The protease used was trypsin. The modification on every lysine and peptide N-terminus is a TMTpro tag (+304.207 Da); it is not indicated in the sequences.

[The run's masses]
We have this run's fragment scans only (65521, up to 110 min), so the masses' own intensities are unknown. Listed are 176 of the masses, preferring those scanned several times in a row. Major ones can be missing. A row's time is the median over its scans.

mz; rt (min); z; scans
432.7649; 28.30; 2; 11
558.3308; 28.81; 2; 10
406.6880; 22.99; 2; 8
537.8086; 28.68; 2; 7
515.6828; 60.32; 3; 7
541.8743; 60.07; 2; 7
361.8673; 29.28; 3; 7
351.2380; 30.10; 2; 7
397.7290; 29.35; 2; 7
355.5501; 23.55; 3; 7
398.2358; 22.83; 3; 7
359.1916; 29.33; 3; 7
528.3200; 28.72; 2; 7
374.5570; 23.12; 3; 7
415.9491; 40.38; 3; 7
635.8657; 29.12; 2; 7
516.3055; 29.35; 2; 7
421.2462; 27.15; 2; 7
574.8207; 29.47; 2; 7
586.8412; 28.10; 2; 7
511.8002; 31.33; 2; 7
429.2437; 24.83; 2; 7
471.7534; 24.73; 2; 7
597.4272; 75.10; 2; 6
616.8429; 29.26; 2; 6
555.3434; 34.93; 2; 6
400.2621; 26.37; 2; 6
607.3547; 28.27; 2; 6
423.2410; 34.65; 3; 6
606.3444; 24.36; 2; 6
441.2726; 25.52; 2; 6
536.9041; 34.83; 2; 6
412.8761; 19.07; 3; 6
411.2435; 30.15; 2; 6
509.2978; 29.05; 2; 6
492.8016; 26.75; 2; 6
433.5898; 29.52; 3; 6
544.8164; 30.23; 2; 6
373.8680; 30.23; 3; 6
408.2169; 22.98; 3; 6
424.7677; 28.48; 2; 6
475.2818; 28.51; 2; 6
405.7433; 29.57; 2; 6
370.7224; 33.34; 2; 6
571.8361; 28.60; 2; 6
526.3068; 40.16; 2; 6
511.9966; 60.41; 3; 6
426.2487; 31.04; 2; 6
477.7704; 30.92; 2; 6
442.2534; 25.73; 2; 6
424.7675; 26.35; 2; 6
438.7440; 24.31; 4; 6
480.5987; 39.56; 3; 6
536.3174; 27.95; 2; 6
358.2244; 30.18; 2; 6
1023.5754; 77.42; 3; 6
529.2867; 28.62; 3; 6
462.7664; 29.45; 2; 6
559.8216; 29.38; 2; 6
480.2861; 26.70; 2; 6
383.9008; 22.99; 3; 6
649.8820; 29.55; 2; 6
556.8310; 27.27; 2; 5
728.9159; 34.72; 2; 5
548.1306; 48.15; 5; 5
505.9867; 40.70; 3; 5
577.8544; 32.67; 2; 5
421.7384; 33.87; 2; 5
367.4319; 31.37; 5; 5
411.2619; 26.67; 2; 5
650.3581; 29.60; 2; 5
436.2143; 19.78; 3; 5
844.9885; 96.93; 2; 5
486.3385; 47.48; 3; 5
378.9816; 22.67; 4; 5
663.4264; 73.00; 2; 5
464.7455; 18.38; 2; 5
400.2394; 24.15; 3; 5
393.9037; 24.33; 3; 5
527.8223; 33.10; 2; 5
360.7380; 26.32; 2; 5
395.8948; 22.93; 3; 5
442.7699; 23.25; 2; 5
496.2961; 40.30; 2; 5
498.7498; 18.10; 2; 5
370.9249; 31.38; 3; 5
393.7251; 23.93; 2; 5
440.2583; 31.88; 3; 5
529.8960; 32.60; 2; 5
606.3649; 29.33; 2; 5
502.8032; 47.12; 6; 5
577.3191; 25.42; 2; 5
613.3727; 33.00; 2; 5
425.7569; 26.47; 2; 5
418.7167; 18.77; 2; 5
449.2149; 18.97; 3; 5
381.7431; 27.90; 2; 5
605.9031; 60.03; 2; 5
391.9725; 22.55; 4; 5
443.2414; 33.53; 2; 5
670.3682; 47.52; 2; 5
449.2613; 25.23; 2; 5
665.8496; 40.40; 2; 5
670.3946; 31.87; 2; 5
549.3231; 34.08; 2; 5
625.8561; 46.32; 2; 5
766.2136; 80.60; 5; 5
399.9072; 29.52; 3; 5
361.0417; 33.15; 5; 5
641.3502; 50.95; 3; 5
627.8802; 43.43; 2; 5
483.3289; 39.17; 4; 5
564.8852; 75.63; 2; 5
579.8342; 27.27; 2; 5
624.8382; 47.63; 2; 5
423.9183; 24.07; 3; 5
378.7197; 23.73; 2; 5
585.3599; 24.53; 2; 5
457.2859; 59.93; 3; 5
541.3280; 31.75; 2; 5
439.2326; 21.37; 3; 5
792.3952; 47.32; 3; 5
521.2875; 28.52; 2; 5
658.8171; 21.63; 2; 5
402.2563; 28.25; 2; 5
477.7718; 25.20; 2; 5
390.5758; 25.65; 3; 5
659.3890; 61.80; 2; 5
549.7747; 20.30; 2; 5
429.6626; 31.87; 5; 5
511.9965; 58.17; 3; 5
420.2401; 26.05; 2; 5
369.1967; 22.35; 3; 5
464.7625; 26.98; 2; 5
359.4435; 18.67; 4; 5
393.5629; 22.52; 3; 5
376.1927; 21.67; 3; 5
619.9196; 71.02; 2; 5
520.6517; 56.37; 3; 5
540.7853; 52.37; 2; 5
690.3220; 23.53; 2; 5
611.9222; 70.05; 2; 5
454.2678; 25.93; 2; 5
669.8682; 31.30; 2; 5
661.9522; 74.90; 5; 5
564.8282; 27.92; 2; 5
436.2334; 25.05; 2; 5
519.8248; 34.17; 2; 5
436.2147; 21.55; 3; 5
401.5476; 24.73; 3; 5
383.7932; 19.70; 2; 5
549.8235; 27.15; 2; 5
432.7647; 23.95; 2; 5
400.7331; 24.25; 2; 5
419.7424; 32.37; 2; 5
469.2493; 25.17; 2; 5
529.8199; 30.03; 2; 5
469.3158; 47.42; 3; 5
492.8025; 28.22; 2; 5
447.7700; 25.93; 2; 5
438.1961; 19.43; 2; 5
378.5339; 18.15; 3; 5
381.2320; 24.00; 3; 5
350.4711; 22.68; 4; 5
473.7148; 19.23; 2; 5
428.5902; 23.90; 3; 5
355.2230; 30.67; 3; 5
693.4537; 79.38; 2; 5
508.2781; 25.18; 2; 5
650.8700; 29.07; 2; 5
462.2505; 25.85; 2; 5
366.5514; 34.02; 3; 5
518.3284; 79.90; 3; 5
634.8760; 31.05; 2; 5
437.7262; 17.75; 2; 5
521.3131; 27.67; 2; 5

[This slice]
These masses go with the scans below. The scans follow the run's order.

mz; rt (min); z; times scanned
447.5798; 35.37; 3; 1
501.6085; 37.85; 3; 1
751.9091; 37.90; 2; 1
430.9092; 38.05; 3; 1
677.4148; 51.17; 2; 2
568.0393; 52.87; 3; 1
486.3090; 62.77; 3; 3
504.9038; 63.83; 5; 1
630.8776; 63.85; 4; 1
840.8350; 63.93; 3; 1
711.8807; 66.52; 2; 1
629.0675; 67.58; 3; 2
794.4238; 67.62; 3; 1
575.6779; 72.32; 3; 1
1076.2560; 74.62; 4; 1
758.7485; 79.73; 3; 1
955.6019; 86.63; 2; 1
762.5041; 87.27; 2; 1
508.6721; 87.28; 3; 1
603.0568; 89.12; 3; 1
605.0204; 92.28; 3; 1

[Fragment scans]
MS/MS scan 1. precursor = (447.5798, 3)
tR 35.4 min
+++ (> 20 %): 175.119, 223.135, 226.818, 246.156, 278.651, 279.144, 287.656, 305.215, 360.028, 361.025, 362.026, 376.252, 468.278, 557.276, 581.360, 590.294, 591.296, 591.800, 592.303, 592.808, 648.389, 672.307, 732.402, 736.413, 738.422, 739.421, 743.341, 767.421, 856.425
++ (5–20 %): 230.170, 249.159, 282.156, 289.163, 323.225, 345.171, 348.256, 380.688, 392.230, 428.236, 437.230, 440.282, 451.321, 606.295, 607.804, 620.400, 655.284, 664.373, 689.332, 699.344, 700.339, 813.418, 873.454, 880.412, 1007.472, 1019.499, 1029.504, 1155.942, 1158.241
What it could be:
  YLADENRR - 0.99
Fragment ions: 175.12 y1; 223.14 y3²⁺; 278.65 y4-H2O²⁺; 279.14 y4-NH3²⁺; 287.66 y4²⁺; 305.22 intact tag; 345.17 y5²⁺; 380.69 y6²⁺; 428.24 y3-NH3; 437.23 y7²⁺; 440.28 a1; 468.28 b1; 557.28 y4-NH3; 581.36 b2; 672.31 y5-NH3; 689.33 y5; 743.34 y6-NH3; 767.42 b4; 856.43 y7-NH3; 873.45 y7

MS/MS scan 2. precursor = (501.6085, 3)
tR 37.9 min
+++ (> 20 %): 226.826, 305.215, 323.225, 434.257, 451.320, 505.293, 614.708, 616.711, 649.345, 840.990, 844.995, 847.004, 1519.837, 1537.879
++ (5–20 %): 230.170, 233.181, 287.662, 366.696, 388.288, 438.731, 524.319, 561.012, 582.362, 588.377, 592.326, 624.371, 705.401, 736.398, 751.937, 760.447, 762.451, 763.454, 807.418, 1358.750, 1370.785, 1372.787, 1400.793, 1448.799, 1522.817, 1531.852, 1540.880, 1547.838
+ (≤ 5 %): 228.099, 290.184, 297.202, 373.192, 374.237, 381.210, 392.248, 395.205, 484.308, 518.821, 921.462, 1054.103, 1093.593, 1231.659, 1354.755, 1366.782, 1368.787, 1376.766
What it could be:
  EASGTGNMK - 0.99
Fragment ions: 305.22 intact tag; 434.26 b1; 451.32 y1; 505.29 b2; 582.36 y2; 592.33 b3; 649.35 b4; 736.40 y4-NH3; 807.42 b6; 921.46 b7

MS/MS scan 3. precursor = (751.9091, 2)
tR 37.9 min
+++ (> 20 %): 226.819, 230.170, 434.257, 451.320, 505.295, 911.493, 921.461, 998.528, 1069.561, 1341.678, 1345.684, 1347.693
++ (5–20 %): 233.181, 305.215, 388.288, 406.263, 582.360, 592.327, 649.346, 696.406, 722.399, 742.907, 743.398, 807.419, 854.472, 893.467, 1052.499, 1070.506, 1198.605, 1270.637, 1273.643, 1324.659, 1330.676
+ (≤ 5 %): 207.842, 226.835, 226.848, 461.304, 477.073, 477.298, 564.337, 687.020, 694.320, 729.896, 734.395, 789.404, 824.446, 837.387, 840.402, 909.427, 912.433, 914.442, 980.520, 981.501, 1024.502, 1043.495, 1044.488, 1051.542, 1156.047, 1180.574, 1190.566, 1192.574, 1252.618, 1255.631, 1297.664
Same neutral mass as scan 2, in a different charge state and at about the same time. Shared peaks include scan 2's b1, b2, b3, b4, b6, b7, y1 and y2.
What it could be:
  EASGTGNMK - 0.99
Fragment ions: 305.22 intact tag; 406.26 a1; 434.26 b1; 451.32 y1; 477.30 a2; 505.30 b2; 564.34 a3; 582.36 y2; 592.33 b3; 649.35 b4; 696.41 y3; 742.91 parent-H2O²⁺; 743.40 parent-NH3²⁺; 789.40 b6-H2O; 807.42 b6; 854.47 y5; 893.47 a7; 911.49 y6; 921.46 b7; 980.52 y7-H2O; 981.50 y7-NH3; 998.53 y7; 1024.50 a8; 1052.50 b8; 1069.56 y8

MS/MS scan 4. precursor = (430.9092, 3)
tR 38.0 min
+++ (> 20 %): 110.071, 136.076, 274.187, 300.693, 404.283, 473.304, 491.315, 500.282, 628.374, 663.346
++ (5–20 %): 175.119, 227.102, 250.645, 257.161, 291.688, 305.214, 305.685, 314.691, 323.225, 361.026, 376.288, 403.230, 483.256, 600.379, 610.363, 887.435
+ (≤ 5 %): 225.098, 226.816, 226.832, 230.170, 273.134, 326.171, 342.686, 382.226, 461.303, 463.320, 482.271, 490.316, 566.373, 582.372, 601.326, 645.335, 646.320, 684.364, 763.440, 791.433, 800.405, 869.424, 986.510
What it could be:
  VSHYPEVR - 0.99
Fragment ions: 110.07 immonium H; 136.08 immonium Y; 175.12 y1; 225.10 int(SH); 227.10 int(PE); 250.65 y4²⁺; 257.16 y2-NH3; 274.19 y2; 305.21 intact tag; 305.69 b3-H2O²⁺; 314.69 b3²⁺; 326.17 int(PEV); 376.29 a1; 403.23 y3; 404.28 b1; 463.32 a2; 473.30 b2-H2O; 482.27 y4-H2O; 483.26 y4-NH3; 491.32 b2; 500.28 y4; 600.38 a3; 610.36 b3-H2O; 628.37 b3; 645.34 y5-H2O; 646.32 y5-NH3; 663.35 y5; 763.44 a4; 791.43 b4; 800.41 y6; 869.42 y7-H2O; 887.44 y7

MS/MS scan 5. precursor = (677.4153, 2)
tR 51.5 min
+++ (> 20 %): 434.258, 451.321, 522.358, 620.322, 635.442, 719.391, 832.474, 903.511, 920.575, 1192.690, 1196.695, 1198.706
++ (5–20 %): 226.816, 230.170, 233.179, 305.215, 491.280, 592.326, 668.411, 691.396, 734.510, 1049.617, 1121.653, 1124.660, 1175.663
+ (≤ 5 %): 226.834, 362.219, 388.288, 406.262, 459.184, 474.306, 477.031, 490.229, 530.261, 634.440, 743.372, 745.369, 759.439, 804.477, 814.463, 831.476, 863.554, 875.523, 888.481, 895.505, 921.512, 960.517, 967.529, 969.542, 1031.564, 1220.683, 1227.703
What it could be:
  EGEVLAK - 0.99
Fragment ions: 305.22 intact tag; 406.26 a1; 434.26 b1; 451.32 y1; 491.28 b2; 522.36 y2; 592.33 a3; 620.32 b3; 635.44 y3; 668.41 parent-H2O²⁺; 691.40 a4; 719.39 b4; 734.51 y4; 804.48 a5; 814.46 b5-H2O; 832.47 b5; 863.55 y5; 875.52 a6; 903.51 b6; 920.58 y6

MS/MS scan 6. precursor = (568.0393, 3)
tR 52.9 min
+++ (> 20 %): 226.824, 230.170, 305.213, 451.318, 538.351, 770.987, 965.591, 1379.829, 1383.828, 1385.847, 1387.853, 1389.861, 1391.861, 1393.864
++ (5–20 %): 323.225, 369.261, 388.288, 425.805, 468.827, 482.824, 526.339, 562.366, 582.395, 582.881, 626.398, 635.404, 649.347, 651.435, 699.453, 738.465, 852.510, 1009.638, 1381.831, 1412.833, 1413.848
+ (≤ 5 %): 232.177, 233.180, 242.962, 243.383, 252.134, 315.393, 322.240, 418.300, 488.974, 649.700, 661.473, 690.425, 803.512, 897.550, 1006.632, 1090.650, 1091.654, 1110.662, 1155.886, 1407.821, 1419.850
What it could be:
  KLNSLSK - 0.99
Fragment ions: 305.21 intact tag; 369.26 b1²⁺; 425.81 b2²⁺; 451.32 y1; 482.82 b3²⁺; 526.34 b4²⁺; 538.35 y2; 562.37 parent-NH3³⁺; 582.88 b5²⁺; 626.40 b6²⁺; 651.44 y3; 738.47 y4; 852.51 y5; 965.59 y6

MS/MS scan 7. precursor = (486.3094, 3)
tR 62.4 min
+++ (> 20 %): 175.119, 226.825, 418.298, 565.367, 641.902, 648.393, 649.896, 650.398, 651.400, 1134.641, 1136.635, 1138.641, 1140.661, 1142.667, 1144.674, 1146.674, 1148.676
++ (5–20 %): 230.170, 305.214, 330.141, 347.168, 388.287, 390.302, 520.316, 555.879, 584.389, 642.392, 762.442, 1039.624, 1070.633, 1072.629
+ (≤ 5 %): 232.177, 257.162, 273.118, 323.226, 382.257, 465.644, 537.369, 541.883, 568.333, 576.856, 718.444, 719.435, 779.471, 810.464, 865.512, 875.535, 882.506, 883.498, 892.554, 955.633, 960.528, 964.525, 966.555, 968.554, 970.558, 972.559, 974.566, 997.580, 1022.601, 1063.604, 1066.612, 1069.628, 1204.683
What it could be:
  LFLKGDR - 0.99
Fragment ions: 175.12 y1; 273.12 y2-NH3; 305.21 intact tag; 330.14 y3-NH3; 347.17 y3; 390.30 a1; 418.30 b1; 520.32 y6²⁺; 537.37 a2; 555.88 b4²⁺; 565.37 b2; 584.39 b5²⁺; 641.90 b6²⁺; 718.44 int(LKGD); 762.44 y4-NH3; 779.47 y4; 875.54 y5-NH3; 892.55 y5; 1022.60 y6-NH3; 1039.62 y6

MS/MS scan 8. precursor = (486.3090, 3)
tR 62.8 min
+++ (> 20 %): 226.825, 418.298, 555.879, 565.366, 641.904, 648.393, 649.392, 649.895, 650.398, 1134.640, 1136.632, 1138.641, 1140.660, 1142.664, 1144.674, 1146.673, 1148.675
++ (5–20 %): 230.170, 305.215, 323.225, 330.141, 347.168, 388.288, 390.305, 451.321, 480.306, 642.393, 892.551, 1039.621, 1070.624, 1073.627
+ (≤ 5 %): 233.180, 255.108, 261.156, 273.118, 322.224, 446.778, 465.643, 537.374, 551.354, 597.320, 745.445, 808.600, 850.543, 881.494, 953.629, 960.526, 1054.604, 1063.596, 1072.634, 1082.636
Same precursor as scan 7 and at about the same time. Recurring here: scan 7's b1, b2, b4²⁺, b6²⁺, y3, y5 and y6.
What it could be:
  LFLKGDR - 0.85
Fragment ions: 273.12 y2-NH3; 305.22 intact tag; 330.14 y3-NH3; 347.17 y3; 390.31 a1; 418.30 b1; 446.78 y5²⁺; 480.31 parent-H2O³⁺; 537.37 a2; 555.88 b4²⁺; 565.37 b2; 641.90 b6²⁺; 892.55 y5; 1039.62 y6

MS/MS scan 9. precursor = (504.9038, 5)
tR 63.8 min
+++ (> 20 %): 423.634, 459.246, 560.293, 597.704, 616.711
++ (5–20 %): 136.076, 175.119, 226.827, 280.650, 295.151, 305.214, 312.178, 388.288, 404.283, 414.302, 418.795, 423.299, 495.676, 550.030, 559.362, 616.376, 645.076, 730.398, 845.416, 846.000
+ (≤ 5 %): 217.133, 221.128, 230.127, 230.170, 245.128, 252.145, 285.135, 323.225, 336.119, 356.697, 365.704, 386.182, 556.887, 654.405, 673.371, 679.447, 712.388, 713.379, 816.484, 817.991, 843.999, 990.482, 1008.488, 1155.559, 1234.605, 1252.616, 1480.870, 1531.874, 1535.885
What it could be:
  VKKPFYDGLTFHR - 0.99
Fragment ions: 136.08 immonium Y; 175.12 y1; 217.13 int(PF-CO); 230.13 y3²⁺; 245.13 int(PF); 280.65 y4²⁺; 285.14 int(FH); 295.15 y2-NH3; 305.21 intact tag; 312.18 y2; 336.12 int(YDG); 356.70 y6-H2O²⁺; 365.70 y6²⁺; 386.18 int(TFH); 404.28 b1; 418.80 b2²⁺; 423.63 b3³⁺; 459.25 y3; 559.36 b6³⁺; 560.29 y4; 597.70 b7³⁺; 616.71 b8³⁺; 654.41 b9³⁺; 673.37 y5; 712.39 y6-H2O; 713.38 y6-NH3; 730.40 y6; 990.48 y8-H2O; 1008.49 y8; 1155.56 y9; 1234.61 y10-H2O; 1252.62 y10

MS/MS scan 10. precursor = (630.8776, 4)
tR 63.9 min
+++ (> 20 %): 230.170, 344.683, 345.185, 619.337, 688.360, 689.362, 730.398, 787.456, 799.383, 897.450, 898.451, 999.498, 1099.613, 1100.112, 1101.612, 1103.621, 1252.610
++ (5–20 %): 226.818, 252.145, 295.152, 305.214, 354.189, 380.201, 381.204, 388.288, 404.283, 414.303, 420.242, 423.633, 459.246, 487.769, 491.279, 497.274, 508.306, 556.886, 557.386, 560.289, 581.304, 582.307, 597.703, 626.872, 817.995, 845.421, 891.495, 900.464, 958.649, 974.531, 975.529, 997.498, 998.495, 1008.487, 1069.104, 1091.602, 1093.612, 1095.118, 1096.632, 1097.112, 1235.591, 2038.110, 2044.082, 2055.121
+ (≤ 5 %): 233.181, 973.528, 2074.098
Same neutral mass as scan 9, in a different charge state and at about the same time. Recurring here: that scan's b1, b3³⁺, b7³⁺, y3, y4, y6, y8 and y10.
What it could be:
  VKKPFYDGLTFHR - 0.99
Fragment ions: 295.15 y2-NH3; 305.21 intact tag; 404.28 b1; 423.63 b3³⁺; 459.25 y3; 560.29 y4; 597.70 b7³⁺; 730.40 y6; 845.42 y7; 1008.49 y8; 1235.59 y10-NH3; 1252.61 y10

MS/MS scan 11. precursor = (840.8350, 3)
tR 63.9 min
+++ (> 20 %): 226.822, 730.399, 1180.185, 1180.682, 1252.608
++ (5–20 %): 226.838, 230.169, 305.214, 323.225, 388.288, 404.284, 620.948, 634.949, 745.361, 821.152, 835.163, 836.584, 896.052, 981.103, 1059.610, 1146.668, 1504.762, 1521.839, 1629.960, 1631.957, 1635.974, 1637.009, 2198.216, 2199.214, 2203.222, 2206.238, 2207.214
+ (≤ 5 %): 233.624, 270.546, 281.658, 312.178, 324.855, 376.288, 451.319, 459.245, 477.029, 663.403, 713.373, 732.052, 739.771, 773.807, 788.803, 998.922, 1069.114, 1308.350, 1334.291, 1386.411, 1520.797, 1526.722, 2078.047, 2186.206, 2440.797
Same neutral mass as scan 9, in a different charge state and at about the same time. Recurring here: that scan's b1, y2, y3, y6 and y10.
What it could be:
  VKKPFYDGLTFHR - 0.99
Fragment ions: 305.21 intact tag; 312.18 y2; 376.29 a1; 404.28 b1; 459.25 y3; 634.95 b3²⁺; 713.37 y6-NH3; 730.40 y6; 835.16 parent-NH3³⁺; 836.58 b2; 896.05 b7²⁺; 981.10 b9²⁺; 1252.61 y10

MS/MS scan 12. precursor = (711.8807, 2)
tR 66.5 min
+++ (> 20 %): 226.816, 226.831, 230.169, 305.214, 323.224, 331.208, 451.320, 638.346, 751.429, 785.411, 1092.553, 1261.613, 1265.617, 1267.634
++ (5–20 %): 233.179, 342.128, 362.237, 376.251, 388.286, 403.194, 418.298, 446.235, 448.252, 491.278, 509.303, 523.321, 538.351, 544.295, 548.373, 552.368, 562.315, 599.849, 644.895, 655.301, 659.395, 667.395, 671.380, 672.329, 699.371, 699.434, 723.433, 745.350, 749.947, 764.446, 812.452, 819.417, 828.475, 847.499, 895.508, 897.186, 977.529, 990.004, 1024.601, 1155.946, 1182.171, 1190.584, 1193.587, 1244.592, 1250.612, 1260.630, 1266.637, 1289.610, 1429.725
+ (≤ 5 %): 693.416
What it could be:
  GFELPEDVGR - 0.99
Fragment ions: 305.21 intact tag; 331.21 y3; 342.13 int(PED); 362.24 b1; 446.24 y4; 509.30 b2; 638.35 b3; 655.30 y6-NH3; 672.33 y6; 723.43 a4; 751.43 b4; 785.41 y7; 977.53 b6; 1092.55 b7

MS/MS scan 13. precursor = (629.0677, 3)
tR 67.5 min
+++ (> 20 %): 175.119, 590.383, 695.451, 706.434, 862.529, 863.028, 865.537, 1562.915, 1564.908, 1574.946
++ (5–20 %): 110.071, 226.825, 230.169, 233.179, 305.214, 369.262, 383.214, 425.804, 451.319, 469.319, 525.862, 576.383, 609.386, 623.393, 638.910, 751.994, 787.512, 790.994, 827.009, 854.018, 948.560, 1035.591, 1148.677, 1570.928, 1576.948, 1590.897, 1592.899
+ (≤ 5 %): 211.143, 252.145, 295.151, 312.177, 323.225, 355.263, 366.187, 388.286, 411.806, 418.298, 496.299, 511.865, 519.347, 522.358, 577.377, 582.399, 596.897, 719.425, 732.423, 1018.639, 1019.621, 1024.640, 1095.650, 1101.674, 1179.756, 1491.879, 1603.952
What it could be:
  KLSLEPLIAHR - 0.99
Fragment ions: 110.07 immonium H; 175.12 y1; 295.15 y2-NH3; 305.21 intact tag; 312.18 y2; 366.19 y3-NH3; 369.26 b1²⁺; 383.21 y3; 425.80 b2²⁺; 469.32 b3²⁺; 496.30 y4; 525.86 b4²⁺; 590.38 b5²⁺; 609.39 y5; 623.39 parent-NH3³⁺; 638.91 b6²⁺; 695.45 b7²⁺; 706.43 y6; 751.99 b8²⁺; 787.51 b9²⁺; 948.56 y8; 1035.59 y9; 1148.68 y10; 1179.76 b5

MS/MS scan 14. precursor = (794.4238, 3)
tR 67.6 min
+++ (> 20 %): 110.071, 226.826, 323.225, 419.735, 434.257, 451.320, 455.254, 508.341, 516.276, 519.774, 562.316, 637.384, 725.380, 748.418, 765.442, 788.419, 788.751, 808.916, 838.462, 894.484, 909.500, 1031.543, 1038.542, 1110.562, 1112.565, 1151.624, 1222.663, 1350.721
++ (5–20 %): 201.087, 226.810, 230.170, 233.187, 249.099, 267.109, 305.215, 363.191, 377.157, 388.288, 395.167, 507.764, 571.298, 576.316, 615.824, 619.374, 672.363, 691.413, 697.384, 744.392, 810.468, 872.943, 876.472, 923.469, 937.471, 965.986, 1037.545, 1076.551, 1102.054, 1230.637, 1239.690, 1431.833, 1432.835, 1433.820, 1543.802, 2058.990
What it could be:
  EQYLAELAQHEQEGK - 0.99
Fragment ions: 110.07 immonium H; 201.09 int(AE); 249.10 int(HE-H2O); 267.11 int(HE); 305.22 intact tag; 377.16 int(QHE-H2O); 395.17 int(QHE); 434.26 b1; 451.32 y1; 507.76 y6-NH3²⁺; 508.34 y2; 516.28 y6²⁺; 562.32 b2; 571.30 y7-H2O²⁺; 615.82 y8²⁺; 619.37 y3-H2O; 637.38 y3; 672.36 y9²⁺; 697.38 a3; 725.38 b3; 744.39 b10²⁺; 748.42 y4-NH3; 765.44 y4; 788.42 parent-H2O³⁺; 788.75 parent-NH3³⁺; 808.92 b11²⁺; 810.47 a4; 838.46 b4; 872.94 b12²⁺; 876.47 y5-H2O; 894.48 y5; 909.50 b5; 937.47 b13²⁺; 1031.54 y6; 1038.54 b6; 1151.62 b7; 1222.66 b8; 1230.64 y8; 1350.72 b9; 1543.80 y11

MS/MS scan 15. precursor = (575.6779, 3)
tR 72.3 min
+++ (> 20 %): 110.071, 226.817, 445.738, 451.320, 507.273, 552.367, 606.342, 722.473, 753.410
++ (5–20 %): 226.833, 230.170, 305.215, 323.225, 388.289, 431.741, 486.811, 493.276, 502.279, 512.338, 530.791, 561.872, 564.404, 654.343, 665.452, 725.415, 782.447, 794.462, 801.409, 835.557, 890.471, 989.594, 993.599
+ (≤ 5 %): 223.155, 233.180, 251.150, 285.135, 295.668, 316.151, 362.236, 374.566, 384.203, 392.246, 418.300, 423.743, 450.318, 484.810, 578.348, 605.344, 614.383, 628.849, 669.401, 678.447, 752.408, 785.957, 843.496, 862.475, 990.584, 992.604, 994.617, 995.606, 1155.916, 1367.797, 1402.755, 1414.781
What it could be:
  SDVFHLGLTK - 0.99
Fragment ions: 110.07 immonium H; 223.16 int(HL-CO); 251.15 int(HL); 285.14 int(FH); 305.22 intact tag; 384.20 int(VFH); 392.25 b1; 445.74 b5²⁺; 451.32 y1; 486.81 y6²⁺; 493.28 b6-H2O²⁺; 502.28 b6²⁺; 507.27 b2; 530.79 b7²⁺; 552.37 y2; 578.35 a3; 606.34 b3; 628.85 b9-H2O²⁺; 665.45 y3; 722.47 y4; 725.42 a4; 753.41 b4; 835.56 y5; 862.48 a5; 890.47 b5

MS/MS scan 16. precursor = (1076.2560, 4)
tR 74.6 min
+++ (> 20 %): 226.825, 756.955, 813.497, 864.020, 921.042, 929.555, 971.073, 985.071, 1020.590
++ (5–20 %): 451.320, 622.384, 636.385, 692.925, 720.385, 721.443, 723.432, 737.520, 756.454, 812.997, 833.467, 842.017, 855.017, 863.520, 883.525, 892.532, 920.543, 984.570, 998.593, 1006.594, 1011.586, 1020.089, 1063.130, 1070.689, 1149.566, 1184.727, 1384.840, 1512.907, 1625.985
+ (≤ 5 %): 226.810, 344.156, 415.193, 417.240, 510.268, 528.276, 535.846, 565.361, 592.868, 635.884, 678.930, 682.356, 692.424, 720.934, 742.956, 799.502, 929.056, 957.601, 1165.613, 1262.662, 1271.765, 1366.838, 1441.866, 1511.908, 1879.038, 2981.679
What it could be:
  GETQINSDLTGYGQWEYNFQGNNSEGADAQTGNK - 0.90
Fragment ions: 417.24 y5-H2O²⁺; 451.32 y1; 565.36 y2; 622.38 y3; 720.39 b4; 723.43 y4; 833.47 b5; 1149.57 b8; 1165.61 y9; 1262.66 b9

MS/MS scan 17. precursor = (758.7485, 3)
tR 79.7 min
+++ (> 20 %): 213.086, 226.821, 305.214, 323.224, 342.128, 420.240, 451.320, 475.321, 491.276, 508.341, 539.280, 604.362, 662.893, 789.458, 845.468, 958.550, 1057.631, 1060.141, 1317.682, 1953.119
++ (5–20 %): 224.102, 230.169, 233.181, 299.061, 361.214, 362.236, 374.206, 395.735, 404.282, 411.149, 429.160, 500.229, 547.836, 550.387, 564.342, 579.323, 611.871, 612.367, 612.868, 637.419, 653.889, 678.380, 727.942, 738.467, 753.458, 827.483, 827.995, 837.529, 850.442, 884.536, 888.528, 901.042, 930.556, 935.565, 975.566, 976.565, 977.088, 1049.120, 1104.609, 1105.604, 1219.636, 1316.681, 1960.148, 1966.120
What it could be:
  N(deam)AIPSGIPDESVPLYLQR - 0.99
Fragment ions: 305.21 intact tag; 342.13 int(PDE); 374.21 int(PLY); 420.24 b1; 429.16 int(PDES); 491.28 b2; 579.32 y4; 604.36 b3; 789.46 y6; 845.47 b6; 888.53 y7; 930.56 a7; 958.55 b7; 975.57 y8; 1104.61 y9; 1219.64 y10; 1316.68 y11

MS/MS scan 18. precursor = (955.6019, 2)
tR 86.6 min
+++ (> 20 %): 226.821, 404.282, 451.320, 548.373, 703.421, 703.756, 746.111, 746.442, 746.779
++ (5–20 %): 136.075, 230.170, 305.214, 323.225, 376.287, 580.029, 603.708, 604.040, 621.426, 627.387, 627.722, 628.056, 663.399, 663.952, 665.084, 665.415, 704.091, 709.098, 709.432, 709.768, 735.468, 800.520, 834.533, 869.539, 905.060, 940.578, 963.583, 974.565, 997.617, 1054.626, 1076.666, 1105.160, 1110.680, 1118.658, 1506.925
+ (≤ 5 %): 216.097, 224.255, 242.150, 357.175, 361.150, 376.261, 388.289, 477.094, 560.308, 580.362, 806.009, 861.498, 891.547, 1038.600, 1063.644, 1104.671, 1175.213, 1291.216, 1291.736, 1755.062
What it could be:
  VPVSIYLVNGIK - 0.99
Fragment ions: 136.08 immonium Y; 305.21 intact tag; 376.29 a1; 404.28 b1; 451.32 y1; 560.31 int(PVSIY); 621.43 y3; 735.47 y4; 800.52 b5; 834.53 y5; 963.58 b6; 1076.67 b7; 1110.68 y7; 1506.93 y11

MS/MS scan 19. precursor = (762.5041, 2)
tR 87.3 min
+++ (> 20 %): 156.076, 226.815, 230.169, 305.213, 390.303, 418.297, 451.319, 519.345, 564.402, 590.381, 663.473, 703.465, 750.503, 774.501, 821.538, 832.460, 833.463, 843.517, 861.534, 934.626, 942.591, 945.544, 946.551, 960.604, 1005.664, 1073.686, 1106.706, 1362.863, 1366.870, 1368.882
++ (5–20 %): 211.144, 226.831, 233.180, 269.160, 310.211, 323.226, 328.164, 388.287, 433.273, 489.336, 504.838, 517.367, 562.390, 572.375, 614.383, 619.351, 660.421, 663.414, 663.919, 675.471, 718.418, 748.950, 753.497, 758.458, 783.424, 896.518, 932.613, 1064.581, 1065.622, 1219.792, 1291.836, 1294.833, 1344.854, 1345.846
What it could be:
  LTALASVLK - 0.99
Fragment ions: 305.21 intact tag; 390.30 a1; 418.30 b1; 451.32 y1; 519.35 b2; 562.39 a3; 564.40 y2; 572.38 b3-H2O; 590.38 b3; 663.47 y3; 675.47 a4; 703.47 b4; 750.50 y4; 753.50 parent-H2O²⁺; 774.50 b5; 821.54 y5; 843.52 b6-H2O; 861.53 b6; 932.61 a7; 934.63 y6; 942.59 b7-H2O; 960.60 b7; 1005.66 y7; 1073.69 b8; 1106.71 y8

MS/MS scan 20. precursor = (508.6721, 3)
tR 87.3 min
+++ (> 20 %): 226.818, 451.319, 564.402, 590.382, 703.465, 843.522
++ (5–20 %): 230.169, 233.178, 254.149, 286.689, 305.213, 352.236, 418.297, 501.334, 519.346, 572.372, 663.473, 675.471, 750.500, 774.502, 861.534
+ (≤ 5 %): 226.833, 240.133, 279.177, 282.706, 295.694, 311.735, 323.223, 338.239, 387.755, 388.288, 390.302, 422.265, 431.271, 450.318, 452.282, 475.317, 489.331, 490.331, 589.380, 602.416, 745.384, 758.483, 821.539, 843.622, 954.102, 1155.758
The same neutral mass as scan 19, at another charge and at about the same time. Recurring here: that scan's b4, b5, b6, y1, y2, y3, y4 and y5.
What it could be:
  LTALASVLK - 0.99
Fragment ions: 282.71 y2²⁺; 305.21 intact tag; 390.30 a1; 418.30 b1; 451.32 y1; 501.33 b2-H2O; 519.35 b2; 564.40 y2; 572.37 b3-H2O; 590.38 b3; 663.47 y3; 675.47 a4; 703.47 b4; 750.50 y4; 774.50 b5; 821.54 y5; 843.52 b6-H2O; 861.53 b6

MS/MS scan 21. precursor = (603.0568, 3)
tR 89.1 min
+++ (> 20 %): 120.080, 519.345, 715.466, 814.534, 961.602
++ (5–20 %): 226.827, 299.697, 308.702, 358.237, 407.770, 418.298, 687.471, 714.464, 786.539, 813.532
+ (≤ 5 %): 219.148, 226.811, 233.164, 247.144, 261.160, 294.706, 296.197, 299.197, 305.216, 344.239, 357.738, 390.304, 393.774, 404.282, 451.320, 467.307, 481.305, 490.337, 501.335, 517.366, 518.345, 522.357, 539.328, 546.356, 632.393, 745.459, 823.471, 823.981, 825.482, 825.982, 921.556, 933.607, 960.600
What it could be:
  VIVAVLDTGIAK - 0.80
Fragment ions: 305.22 intact tag; 404.28 b1; 451.32 y1; 517.37 b2; 522.36 y2; 687.47 b4; 786.54 b5

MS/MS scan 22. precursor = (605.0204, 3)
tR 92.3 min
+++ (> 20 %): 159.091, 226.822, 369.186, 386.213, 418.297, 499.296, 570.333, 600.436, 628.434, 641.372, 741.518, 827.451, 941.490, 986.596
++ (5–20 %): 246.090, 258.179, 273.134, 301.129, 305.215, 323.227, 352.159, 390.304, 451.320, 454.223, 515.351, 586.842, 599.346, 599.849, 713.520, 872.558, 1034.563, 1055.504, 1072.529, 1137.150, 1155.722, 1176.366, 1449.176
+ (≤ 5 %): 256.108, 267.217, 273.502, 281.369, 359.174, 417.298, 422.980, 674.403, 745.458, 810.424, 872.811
What it could be:
  LPILMNWAALPNR - 0.75
  IPILMNWAALPNR - 0.25
Leucine and isoleucine cannot be told apart here.
Fragment ions (best match): 159.09 immonium W; 246.09 int(MN); 273.13 int(NW-CO); 301.13 int(NW); 305.22 intact tag; 359.17 int(LMN); 369.19 y3-NH3; 386.21 y3; 390.30 a1; 418.30 b1; 499.30 y4; 515.35 b2; 570.33 y5; 599.35 parent-NH3³⁺; 600.44 a3; 628.43 b3; 641.37 y6; 713.52 a4; 741.52 b4; 810.42 y7-NH3; 827.45 y7; 872.56 b5; 941.49 y8; 986.60 b6; 1055.50 y9-NH3; 1072.53 y9

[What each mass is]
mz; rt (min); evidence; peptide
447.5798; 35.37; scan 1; YLADENRR
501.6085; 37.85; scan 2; EASGTGNMK
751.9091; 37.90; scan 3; EASGTGNMK
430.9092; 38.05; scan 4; VSHYPEVR
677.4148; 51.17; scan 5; EGEVLAK
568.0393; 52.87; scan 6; KLNSLSK
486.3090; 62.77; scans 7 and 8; LFLKGDR
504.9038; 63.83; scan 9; VKKPFYDGLTFHR
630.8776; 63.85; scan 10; VKKPFYDGLTFHR
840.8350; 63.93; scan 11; VKKPFYDGLTFHR
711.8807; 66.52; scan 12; GFELPEDVGR
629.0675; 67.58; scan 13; KLSLEPLIAHR
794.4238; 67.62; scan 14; EQYLAELAQHEQEGK
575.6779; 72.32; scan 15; SDVFHLGLTK
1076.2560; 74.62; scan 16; GETQINSDLTGYGQWEYNFQGNNSEGADAQTGNK
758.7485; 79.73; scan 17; N(deam)AIPSGIPDESVPLYLQR
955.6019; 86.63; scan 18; VPVSIYLVNGIK
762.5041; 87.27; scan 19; LTALASVLK
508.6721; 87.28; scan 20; LTALASVLK
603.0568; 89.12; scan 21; VIVAVLDTGIAK (uncertain)
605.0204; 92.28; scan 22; LPILMNWAALPNR (I or L uncertain)